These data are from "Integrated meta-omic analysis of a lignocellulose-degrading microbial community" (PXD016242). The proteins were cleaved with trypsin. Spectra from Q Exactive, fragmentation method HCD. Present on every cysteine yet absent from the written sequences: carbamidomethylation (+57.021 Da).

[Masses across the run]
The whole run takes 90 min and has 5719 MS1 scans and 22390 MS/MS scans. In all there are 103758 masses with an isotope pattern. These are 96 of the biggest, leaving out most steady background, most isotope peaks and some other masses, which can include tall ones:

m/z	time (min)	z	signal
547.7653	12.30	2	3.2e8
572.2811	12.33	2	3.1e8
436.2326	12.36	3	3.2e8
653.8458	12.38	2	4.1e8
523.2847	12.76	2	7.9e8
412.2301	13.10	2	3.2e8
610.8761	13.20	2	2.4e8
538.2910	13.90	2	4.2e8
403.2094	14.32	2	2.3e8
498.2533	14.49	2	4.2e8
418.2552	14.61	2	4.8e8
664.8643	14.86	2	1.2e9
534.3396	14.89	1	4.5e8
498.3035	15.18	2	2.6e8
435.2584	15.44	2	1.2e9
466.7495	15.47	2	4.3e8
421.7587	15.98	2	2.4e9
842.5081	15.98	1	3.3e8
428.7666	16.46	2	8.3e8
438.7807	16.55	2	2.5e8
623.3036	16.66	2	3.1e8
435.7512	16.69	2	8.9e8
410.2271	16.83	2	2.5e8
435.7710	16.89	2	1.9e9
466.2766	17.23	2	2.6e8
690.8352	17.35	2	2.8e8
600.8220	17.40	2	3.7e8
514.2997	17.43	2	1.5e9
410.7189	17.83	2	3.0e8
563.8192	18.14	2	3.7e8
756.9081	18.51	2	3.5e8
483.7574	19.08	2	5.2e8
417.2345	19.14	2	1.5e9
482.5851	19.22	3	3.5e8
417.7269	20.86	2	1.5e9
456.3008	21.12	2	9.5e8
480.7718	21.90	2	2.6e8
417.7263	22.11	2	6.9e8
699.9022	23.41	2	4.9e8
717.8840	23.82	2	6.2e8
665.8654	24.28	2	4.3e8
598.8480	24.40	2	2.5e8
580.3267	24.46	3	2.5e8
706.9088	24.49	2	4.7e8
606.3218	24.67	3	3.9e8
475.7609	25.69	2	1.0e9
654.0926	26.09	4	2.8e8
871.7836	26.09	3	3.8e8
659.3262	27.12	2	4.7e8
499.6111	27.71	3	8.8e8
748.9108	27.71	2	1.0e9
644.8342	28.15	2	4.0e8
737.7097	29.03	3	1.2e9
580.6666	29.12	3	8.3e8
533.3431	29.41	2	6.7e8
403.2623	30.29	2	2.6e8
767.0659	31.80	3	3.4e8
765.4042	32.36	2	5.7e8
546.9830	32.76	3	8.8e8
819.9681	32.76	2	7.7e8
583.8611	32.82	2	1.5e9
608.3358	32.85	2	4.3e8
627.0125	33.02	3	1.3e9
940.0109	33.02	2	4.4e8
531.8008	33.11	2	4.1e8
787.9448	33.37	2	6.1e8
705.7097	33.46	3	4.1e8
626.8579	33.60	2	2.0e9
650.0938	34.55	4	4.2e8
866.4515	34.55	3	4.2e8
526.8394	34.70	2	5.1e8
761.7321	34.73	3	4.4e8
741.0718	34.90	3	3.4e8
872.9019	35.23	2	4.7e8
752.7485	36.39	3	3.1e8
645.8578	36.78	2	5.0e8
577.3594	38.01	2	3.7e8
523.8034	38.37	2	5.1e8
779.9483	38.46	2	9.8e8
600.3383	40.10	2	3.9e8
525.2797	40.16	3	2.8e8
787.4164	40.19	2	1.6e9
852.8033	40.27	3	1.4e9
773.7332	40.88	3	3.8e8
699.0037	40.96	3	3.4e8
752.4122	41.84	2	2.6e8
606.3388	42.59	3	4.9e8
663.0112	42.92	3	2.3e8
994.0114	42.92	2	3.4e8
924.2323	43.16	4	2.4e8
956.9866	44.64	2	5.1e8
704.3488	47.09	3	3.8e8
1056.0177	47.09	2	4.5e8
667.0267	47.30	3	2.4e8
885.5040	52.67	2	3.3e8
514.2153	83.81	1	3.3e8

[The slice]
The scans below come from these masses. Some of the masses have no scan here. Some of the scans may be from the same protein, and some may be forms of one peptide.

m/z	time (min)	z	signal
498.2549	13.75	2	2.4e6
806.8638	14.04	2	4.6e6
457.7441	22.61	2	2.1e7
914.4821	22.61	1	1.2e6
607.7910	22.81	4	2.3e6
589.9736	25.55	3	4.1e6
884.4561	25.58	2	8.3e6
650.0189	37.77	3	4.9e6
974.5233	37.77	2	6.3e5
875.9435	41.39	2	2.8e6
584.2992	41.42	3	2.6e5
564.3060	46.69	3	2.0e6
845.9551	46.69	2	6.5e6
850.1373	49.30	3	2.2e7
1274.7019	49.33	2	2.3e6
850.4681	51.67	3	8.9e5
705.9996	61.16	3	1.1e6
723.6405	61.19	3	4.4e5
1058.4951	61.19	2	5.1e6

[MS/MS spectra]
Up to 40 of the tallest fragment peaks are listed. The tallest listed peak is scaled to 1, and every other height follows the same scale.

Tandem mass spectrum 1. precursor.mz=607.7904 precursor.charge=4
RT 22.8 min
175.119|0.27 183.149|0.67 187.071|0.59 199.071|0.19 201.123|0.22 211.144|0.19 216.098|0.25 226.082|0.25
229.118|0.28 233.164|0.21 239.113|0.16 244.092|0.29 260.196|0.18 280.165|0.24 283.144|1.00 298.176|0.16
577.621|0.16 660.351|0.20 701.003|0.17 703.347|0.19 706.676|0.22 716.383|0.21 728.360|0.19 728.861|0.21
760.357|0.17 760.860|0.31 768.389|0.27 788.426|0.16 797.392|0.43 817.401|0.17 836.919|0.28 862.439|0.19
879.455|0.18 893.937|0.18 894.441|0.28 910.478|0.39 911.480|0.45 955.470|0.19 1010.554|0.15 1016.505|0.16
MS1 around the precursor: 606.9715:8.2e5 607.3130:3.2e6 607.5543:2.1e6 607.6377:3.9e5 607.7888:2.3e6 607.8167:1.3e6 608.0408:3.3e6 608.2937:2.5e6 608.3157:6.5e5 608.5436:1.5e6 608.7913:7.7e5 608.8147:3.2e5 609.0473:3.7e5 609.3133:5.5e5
Labelled peaks:
- y2, 260.196
- y11²⁺, 660.351
- y13²⁺, 768.389
- y14²⁺, 836.919
- y18³⁺, 706.676
- y6-H2O, 703.347
- a2, 283.144
Likeliest peptide: YFTNETHTDLTDRLCEATLK, probability 90%

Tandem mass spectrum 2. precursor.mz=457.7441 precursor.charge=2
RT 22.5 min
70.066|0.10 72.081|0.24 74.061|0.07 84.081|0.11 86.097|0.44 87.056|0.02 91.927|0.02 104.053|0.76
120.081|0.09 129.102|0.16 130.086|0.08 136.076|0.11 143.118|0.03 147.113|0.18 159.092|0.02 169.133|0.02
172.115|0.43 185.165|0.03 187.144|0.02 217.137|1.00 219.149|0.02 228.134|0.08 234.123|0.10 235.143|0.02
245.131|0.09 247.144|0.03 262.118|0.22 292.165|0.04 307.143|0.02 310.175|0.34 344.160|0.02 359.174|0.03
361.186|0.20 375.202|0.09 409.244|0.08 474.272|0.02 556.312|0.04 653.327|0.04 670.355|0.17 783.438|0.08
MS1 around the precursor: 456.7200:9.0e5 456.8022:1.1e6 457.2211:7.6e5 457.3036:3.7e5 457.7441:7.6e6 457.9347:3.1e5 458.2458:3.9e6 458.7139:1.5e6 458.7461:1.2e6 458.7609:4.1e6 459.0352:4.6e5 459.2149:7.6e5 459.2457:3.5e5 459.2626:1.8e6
Labelled peaks:
- y1, 147.113
- y2, 310.175
- y3, 409.244
- y4, 556.312
- y5, 670.355
- y6, 783.438
- b2, 245.131
- b3, 359.174
- y1-H2O, 129.102
- y1-NH3, 130.086
- y2-H2O, 292.165
- y5-NH3, 653.327
- a2, 217.137
- internal FV-CO, 219.149
- internal IN, 228.134
- internal NF-CO, 234.123
- internal FV, 247.144
- internal NF, 262.118
- internal NFV, 361.186
- internal INF, 375.202
- internal INFV, 474.272
- immonium V, 72.081
- immonium K-NH3, 84.081
- immonium L/I, 86.097
- immonium N, 87.056
- immonium M, 104.053
- immonium F, 120.081
- immonium Y, 136.076
Likeliest peptide: MINFVYK, probability 99%

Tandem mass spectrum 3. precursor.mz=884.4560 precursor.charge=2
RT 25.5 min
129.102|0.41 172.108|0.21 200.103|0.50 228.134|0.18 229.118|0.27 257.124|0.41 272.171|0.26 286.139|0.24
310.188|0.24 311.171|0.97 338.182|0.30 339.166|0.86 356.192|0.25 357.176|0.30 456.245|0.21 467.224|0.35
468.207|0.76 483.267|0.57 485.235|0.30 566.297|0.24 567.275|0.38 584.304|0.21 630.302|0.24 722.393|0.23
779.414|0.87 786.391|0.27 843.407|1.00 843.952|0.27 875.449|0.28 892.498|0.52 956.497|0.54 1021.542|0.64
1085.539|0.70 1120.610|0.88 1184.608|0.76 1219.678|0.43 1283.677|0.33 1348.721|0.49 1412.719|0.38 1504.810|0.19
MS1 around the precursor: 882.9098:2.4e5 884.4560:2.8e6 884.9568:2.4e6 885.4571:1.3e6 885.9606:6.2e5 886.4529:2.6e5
Labelled peaks:
- y2, 272.171
- y4, 483.267
- y5, 630.302
- y7, 786.391
- y8, 843.407
- y9, 956.497
- y10, 1085.539
- y11, 1184.608
- y12, 1283.677
- y13, 1412.719
- b2, 200.103
- b3, 257.124
- b4, 356.192
- b5, 485.235
- b6, 584.304
- y7-CH4SO, 722.393
- y8-CH4SO, 779.414
- y9-CH4SO, 892.498
- y10-CH4SO, 1021.542
- y11-CH4SO, 1120.610
- y12-CH4SO, 1219.678
- y13-CH4SO, 1348.721
- y15-CH4SO, 1504.810
- b4-H2O, 338.182
- b4-NH3, 339.166
- b5-H2O, 467.224
- b5-NH3, 468.207
- b6-H2O, 566.297
- b6-NH3, 567.275
- a2, 172.108
- prec-H2O²⁺, 875.449
- internal AGV, 228.134
- internal VE, 229.118
- internal GVE, 286.139
- internal AGVE, 357.176
Likeliest peptide: QAGVEVVELGGVM[+15.9949]PNPR, probability 99%

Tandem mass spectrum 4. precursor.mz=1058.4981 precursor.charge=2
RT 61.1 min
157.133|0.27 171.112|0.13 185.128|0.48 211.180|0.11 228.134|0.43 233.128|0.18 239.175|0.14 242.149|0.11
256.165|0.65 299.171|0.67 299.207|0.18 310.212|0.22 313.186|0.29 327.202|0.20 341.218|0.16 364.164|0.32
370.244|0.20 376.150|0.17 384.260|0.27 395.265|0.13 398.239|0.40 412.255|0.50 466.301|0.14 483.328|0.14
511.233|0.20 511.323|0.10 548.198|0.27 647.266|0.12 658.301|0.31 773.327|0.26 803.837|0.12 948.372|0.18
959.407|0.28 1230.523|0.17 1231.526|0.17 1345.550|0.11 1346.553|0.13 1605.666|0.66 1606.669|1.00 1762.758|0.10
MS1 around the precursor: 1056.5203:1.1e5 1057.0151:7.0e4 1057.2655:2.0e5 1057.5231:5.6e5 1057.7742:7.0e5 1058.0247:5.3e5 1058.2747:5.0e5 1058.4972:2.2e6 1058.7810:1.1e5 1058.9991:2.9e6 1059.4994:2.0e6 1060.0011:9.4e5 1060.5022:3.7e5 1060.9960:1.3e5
Labelled peaks:
- y3, 364.164
- y4, 511.233
- y5, 658.301
- y6, 773.327
- y7, 959.407
- y10, 1230.523
- y11, 1345.550
- y13, 1605.666
- b2, 185.128
- b3, 256.165
- b5, 412.255
- b6, 511.323
- a2, 157.133
- a5, 384.260
- a6, 483.328
- internal AV, 171.112
- internal AVG, 228.134
- internal AVGV, 327.202
- internal IAVG, 341.218
- internal PYD, 376.150
- internal PYDGD, 548.198
- internal PYDGDV, 647.266
- y10 M+1, 1231.526
- y11 M+1, 1346.553
- y13 M+1, 1606.669
Likeliest peptide: AIAVGVPYDGDVWDFFCGK, probability 98%

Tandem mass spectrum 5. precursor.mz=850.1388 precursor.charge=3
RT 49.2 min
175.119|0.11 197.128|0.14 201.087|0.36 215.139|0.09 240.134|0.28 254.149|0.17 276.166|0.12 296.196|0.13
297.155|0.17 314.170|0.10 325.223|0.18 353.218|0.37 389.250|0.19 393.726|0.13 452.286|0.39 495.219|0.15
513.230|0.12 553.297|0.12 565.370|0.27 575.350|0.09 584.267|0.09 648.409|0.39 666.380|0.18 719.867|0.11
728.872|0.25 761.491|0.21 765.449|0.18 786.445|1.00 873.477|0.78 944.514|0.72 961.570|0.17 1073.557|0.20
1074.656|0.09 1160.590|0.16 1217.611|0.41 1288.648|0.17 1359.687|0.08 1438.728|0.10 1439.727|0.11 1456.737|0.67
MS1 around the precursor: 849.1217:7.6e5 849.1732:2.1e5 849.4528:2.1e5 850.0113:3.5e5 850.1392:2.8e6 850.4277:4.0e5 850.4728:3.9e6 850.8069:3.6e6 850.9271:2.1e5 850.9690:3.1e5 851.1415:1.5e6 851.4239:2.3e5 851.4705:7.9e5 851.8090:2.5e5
Labelled peaks:
- y1, 175.119
- y2, 276.166
- y3, 389.250
- y5, 575.350
- y7, 786.445
- y7²⁺, 393.726
- y8, 873.477
- y9, 944.514
- y10, 1073.557
- y11, 1160.590
- y12, 1217.611
- y13, 1288.648
- y14, 1359.687
- y15, 1456.737
- y15²⁺, 728.872
- b2, 201.087
- b3, 314.170
- b7, 666.380
- b8, 765.449
- y15-H2O, 1438.728
- y15-H2O²⁺, 719.867
- b10-H2O, 961.570
- b11-H2O, 1074.656
- internal PV, 197.128
- internal LT, 215.139
- internal PAA, 240.134
- internal PVG, 254.149
- internal PAAG, 297.155
- internal PVGV, 353.218
- internal PVGVV, 452.286
- internal PAAGSE, 513.230
- internal PVGVVL, 565.370
- y15-H2O M+1, 1439.727
Likeliest peptide: EALPVGVVLTIPAAGSEASPNSVITR, probability 99%

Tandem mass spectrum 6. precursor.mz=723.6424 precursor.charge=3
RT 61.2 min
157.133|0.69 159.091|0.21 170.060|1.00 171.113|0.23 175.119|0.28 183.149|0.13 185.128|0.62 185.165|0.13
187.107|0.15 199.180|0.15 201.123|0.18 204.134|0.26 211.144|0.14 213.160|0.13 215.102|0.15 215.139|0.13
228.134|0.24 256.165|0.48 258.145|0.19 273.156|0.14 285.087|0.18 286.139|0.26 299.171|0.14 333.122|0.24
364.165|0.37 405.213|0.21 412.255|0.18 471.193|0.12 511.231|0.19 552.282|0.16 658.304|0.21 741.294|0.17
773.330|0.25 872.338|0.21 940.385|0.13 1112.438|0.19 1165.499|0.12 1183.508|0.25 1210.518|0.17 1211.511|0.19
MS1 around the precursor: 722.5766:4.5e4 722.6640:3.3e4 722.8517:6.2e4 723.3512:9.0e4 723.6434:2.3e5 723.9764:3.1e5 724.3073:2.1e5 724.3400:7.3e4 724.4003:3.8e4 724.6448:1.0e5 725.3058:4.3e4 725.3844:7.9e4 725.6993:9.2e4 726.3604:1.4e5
Against scan 4, the neutral mass is about 52.92 Da heavier. Shared peaks include that scan's b2, b3, b5, y3, y4, y5 and y6.
Labelled peaks:
- y2, 204.134
- y3, 364.165
- y4, 511.231
- y5, 658.304
- y6, 773.330
- b2, 185.128
- b3, 256.165
- b5, 412.255
- y2-NH3, 187.107
- a2, 157.133
- internal AV, 171.113
- internal DV, 215.102
- internal AVG, 228.134
- immonium W, 159.091
Likeliest peptide: AIAVGVPYDGDVWDFFCGK with an iron(III) ion in place of three protons (+52.911 Da); the site is not settled, probability 90%

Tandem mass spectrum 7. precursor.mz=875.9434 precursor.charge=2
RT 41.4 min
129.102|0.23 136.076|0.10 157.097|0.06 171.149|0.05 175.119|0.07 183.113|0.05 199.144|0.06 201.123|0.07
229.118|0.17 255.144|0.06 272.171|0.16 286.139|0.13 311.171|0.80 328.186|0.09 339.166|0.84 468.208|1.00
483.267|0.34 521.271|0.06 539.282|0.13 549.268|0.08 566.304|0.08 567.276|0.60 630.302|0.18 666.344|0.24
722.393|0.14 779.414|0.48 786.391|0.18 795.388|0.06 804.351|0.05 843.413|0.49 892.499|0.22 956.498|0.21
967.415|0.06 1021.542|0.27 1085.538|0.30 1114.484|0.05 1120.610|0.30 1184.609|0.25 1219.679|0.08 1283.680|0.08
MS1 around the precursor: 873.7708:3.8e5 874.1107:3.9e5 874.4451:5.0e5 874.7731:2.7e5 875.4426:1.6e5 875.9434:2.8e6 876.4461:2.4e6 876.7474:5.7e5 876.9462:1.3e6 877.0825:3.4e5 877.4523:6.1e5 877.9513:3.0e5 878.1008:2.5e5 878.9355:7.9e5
Relative to scan 3, this peptide measures about 17.03 Da lighter. The peaks in common include scan 3's y4, y5, y7, y8, y9, y10, y11 and y12. Shifted by that mass: scan 3's b4 to 339.166, b5 to 468.208, b6 to 567.276.
Labelled peaks:
- y1, 175.119
- y2, 272.171
- y4, 483.267
- y5, 630.302
- y7, 786.391
- y8, 843.413
- y9, 956.498
- y10, 1085.538
- y11, 1184.609
- y12, 1283.680
- b4, 339.166
- b5, 468.208
- b6, 567.276
- b7, 666.344
- b8, 795.388
- y2-NH3, 255.144
- y5-CH4SO, 566.304
- y7-CH4SO, 722.393
- y8-CH4SO, 779.414
- y9-CH4SO, 892.499
- y10-CH4SO, 1021.542
- y11-CH4SO, 1120.610
- y12-CH4SO, 1219.679
- b6-H2O, 549.268
- a4, 311.171
- a6, 539.282
- internal GV-CO, 129.102
- internal GV, 157.097
- internal VV-CO, 171.149
- internal VV, 199.144
- internal VE-CO, 201.123
- internal VE, 229.118
- internal GVE, 286.139
- internal VEV, 328.186
Likeliest peptide: [-17.0265]-QAGVEVVELGGVM[+15.9949]PNPR, probability 99%

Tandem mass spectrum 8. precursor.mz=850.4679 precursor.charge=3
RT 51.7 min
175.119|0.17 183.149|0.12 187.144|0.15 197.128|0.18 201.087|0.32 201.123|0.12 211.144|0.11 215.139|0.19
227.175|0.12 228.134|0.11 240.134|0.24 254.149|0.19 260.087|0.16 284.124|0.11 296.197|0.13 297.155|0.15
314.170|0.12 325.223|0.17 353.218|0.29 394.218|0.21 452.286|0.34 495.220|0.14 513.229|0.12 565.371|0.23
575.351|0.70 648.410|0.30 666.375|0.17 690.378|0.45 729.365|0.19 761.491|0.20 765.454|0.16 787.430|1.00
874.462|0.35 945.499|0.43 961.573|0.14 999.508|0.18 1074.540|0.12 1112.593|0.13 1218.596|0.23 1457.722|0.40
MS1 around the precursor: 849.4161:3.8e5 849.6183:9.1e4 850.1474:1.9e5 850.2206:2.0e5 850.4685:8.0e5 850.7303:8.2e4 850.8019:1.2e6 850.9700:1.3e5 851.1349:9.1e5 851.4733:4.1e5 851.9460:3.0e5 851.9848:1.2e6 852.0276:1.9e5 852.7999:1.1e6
Relative to scan 5, this peptide measures about 0.99 Da heavier. The peaks in common include that scan's b2, b3, b7, b8, y1 and y5. Moved by the same mass, divided by the ion's charge: scan 5's y7 to 787.430, y7²⁺ to 394.218, y8 to 874.462, y9 to 945.499, y10 to 1074.540.
Labelled peaks:
- y1, 175.119
- y5, 575.351
- y6, 690.378
- y7, 787.430
- y7²⁺, 394.218
- y8, 874.462
- y9, 945.499
- y10, 1074.540
- y12, 1218.596
- y15, 1457.722
- y15²⁺, 729.365
- b2, 201.087
- b3, 314.170
- b7, 666.375
- b8, 765.454
- b10-H2O, 961.573
- internal LP-CO, 183.149
- internal LT-CO, 187.144
- internal PV, 197.128
- internal LP, 211.144
- internal LT, 215.139
- internal PAA, 240.134
- internal PVG, 254.149
- internal PAAG, 297.155
- internal PVGV, 353.218
- internal PVGVV, 452.286
- internal PAAGSE, 513.229
- internal PVGVVL, 565.371
Likeliest peptide: EALPVGVVLTIPAAGSEASPN[+0.9840]SVITR, probability 98%

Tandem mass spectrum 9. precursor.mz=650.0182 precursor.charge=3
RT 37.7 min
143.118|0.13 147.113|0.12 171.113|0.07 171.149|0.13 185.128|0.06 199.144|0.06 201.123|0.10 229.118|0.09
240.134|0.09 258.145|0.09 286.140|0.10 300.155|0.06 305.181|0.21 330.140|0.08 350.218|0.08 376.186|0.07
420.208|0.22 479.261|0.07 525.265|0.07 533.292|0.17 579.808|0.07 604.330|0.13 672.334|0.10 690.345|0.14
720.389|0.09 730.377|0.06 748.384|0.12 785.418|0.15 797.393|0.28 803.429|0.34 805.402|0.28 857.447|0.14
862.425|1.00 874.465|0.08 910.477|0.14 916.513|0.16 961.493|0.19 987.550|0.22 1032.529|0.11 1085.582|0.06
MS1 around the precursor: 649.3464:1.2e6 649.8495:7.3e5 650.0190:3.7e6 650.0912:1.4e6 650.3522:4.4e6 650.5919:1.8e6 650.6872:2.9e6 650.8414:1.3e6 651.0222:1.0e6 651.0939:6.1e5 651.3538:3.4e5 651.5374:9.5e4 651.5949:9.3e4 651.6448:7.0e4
Labelled peaks:
- y1, 147.113
- y3, 305.181
- y4, 420.208
- y5, 533.292
- y6, 604.330
- y8, 748.384
- y9, 805.402
- y10, 862.425
- y11, 961.493
- y12, 1032.529
- b2, 258.145
- b6, 690.345
- b7, 803.429
- b8, 916.513
- b9, 987.550
- y2-NH3, 201.123
- y8-H2O, 730.377
- b2-H2O, 240.134
- b5-H2O, 525.265
- b6-H2O, 672.334
- b7-H2O, 785.418
- internal GI-CO, 143.118
- internal GI, 171.113
- internal LA, 185.128
- internal ID, 229.118
- internal GID, 286.140
- internal AID, 300.155
- internal IDF, 376.186
Likeliest peptide: EKGIDFILAVGGGSAIDSAK, probability 99%
Looks chimeric with: VIHENFGIVEGLMTTVHATTATQK (4+, m/z 650.09): b3 350.218, b4 479.261, y7 720.389, b7 797.393, y8 857.447, b8 910.477

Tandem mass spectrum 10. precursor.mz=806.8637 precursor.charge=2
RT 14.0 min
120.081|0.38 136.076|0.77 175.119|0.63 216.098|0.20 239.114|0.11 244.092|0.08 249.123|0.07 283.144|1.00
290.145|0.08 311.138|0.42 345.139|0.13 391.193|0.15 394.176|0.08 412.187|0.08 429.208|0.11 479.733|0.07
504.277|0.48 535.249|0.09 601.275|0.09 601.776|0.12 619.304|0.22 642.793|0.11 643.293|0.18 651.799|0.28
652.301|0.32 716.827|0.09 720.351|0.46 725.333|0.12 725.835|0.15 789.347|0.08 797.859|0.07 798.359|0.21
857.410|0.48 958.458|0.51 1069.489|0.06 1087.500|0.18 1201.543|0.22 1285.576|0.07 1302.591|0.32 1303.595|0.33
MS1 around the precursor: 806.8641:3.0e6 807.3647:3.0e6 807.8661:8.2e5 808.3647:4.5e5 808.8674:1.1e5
Labelled peaks:
- y1, 175.119
- y2, 290.145
- y3, 391.193
- y4, 504.277
- y5, 619.304
- y6, 720.351
- y7, 857.410
- y7²⁺, 429.208
- y8, 958.458
- y8²⁺, 479.733
- y9, 1087.500
- y10, 1201.543
- y10²⁺, 601.275
- y11, 1302.591
- y11²⁺, 651.799
- y12²⁺, 725.333
- b2, 311.138
- b3, 412.187
- y9-H2O, 1069.489
- y9-H2O²⁺, 535.249
- y11-H2O²⁺, 642.793
- y12-NH3²⁺, 716.827
- b3-H2O, 394.176
- a2, 283.144
- prec-H2O²⁺, 797.859
- internal TN, 216.098
- internal TH, 239.114
- internal NE, 244.092
- internal FT, 249.123
- internal TNE, 345.139
- immonium F, 120.081
- immonium Y, 136.076
- y10²⁺ M+1, 601.776
- y11-H2O²⁺ M+1, 643.293
- y11²⁺ M+1, 652.301
- y12²⁺ M+1, 725.835
- y11 M+1, 1303.595
Likeliest peptide: YFTNETHTDLTDR, probability 99%

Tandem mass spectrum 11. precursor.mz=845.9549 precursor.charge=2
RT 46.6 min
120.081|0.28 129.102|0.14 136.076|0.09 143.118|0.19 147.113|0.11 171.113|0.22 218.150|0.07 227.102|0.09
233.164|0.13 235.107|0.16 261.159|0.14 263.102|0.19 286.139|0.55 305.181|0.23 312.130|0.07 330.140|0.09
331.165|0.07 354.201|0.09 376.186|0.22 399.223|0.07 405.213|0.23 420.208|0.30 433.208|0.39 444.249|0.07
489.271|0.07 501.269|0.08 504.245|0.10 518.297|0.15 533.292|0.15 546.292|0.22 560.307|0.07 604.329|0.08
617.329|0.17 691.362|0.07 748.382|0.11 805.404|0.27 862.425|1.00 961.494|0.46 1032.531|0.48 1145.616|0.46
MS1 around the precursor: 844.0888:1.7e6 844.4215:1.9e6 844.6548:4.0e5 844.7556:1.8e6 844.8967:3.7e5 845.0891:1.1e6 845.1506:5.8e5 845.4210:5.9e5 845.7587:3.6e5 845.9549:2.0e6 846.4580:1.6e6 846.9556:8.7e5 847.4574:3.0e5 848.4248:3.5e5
Against scan 9, this peptide measures about 257.14 Da lighter. Shared peaks include that scan's y4, y5, y6, y8, y9, y10, y11 and y12. Shifted by that mass: scan 9's b6 to 433.208 (b4 here), b7 to 546.292 (b5 here).
Labelled peaks:
- y1, 147.113
- y2, 218.150
- y3, 305.181
- y4, 420.208
- y5, 533.292
- y6, 604.329
- y7, 691.362
- y8, 748.382
- y9, 805.404
- y10, 862.425
- y11, 961.494
- y12, 1032.531
- y13, 1145.616
- b2, 171.113
- b3, 286.139
- b4, 433.208
- b5, 546.292
- y1-H2O, 129.102
- a2, 143.118
- a4, 405.213
- a5, 518.297
- internal FI-CO, 233.164
- internal DF-CO, 235.107
- internal FI, 261.159
- internal DF, 263.102
- internal IDF, 376.186
- internal IDFI, 489.271
- immonium F, 120.081
Likeliest peptide: GIDFILAVGGGSAIDSAK, probability 99%

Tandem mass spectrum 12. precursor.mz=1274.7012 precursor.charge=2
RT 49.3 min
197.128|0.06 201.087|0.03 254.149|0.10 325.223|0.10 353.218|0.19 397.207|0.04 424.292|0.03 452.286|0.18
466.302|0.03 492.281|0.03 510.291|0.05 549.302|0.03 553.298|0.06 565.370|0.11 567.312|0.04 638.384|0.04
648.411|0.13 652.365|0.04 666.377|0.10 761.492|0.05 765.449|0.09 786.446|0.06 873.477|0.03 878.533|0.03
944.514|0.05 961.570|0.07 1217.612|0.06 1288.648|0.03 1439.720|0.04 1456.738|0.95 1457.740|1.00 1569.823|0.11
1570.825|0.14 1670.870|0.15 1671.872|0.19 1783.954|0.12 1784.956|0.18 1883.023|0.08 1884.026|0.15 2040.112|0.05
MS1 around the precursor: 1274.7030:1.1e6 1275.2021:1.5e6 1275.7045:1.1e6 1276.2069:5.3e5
The same neutral mass as scan 5, in a different charge state and at about the same time. The peaks in common include that scan's b7, b8, y7, y8, y9, y12, y13 and y15.
Labelled peaks:
- y7, 786.446
- y8, 873.477
- y9, 944.514
- y12, 1217.612
- y13, 1288.648
- y15, 1456.738
- y16, 1569.823
- y17, 1670.870
- y18, 1783.954
- y19, 1883.023
- b2, 201.087
- b5, 510.291
- b6, 567.312
- b7, 666.377
- b8, 765.449
- b9, 878.533
- y15-NH3, 1439.720
- b5-H2O, 492.281
- b6-H2O, 549.302
- b10-H2O, 961.570
- a7, 638.384
- internal PV, 197.128
- internal PVG, 254.149
- internal PVGV, 353.218
- internal PVGVV, 452.286
- internal PVGVVL, 565.370
- y15 M+1, 1457.740
- y16 M+1, 1570.825
- y17 M+1, 1671.872
- y18 M+1, 1784.956
- y19 M+1, 1884.026
Likeliest peptide: EALPVGVVLTIPAAGSEASPNSVITR, probability 99%

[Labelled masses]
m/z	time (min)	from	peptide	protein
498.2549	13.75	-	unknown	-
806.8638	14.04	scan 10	YFTNETHTDLTDR	Iron-containing alcohol dehydrogenase (A3DBL3)
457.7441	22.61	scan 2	MINFVYK	Iron-containing alcohol dehydrogenase (A3DBL3)
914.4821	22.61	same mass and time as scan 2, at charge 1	MINFVYK	Iron-containing alcohol dehydrogenase (A3DBL3)
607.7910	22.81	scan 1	YFTNETHTDLTDRLCEATLK	Iron-containing alcohol dehydrogenase (A3DBL3)
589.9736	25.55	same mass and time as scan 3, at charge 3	QAGVEVVELGGVM[+15.9949]PNPR	Iron-containing alcohol dehydrogenase (A3DBL3)
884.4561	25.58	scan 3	QAGVEVVELGGVM[+15.9949]PNPR	Iron-containing alcohol dehydrogenase (A3DBL3)
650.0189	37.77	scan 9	EKGIDFILAVGGGSAIDSAK	Iron-containing alcohol dehydrogenase (A3DBL3)
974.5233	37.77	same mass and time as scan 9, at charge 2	EKGIDFILAVGGGSAIDSAK	Iron-containing alcohol dehydrogenase (A3DBL3)
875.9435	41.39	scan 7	[-17.0265]-QAGVEVVELGGVM[+15.9949]PNPR	Iron-containing alcohol dehydrogenase (A3DBL3)
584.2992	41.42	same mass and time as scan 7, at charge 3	[-17.0265]-QAGVEVVELGGVM[+15.9949]PNPR	Iron-containing alcohol dehydrogenase (A3DBL3)
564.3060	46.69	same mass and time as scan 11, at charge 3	GIDFILAVGGGSAIDSAK	Iron-containing alcohol dehydrogenase (A3DBL3)
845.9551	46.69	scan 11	GIDFILAVGGGSAIDSAK	Iron-containing alcohol dehydrogenase (A3DBL3)
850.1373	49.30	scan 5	EALPVGVVLTIPAAGSEASPNSVITR	Iron-containing alcohol dehydrogenase (A3DBL3)
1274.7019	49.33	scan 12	EALPVGVVLTIPAAGSEASPNSVITR	Iron-containing alcohol dehydrogenase (A3DBL3)
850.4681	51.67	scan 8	EALPVGVVLTIPAAGSEASPN[+0.9840]SVITR	Iron-containing alcohol dehydrogenase (A3DBL3)
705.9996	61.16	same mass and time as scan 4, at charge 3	AIAVGVPYDGDVWDFFCGK	Iron-containing alcohol dehydrogenase (A3DBL3)
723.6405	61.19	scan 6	AIAVGVPYDGDVWDFFCGK with an iron(III) ion in place of three protons (+52.911 Da); the site is not settled	Iron-containing alcohol dehydrogenase (A3DBL3)
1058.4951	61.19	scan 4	AIAVGVPYDGDVWDFFCGK	Iron-containing alcohol dehydrogenase (A3DBL3)

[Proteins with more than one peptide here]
- Scans 1, 2, 3, 4, 5, 6, 7, 8, 9, 10, 11 and 12: 8 peptides of Iron-containing alcohol dehydrogenase (Cthe_0101, A3DBL3, Acetivibrio thermocellus). These scans cover residues 1-7, 57-73, 86-124, 129-154 and 203-222 of its 389 residues.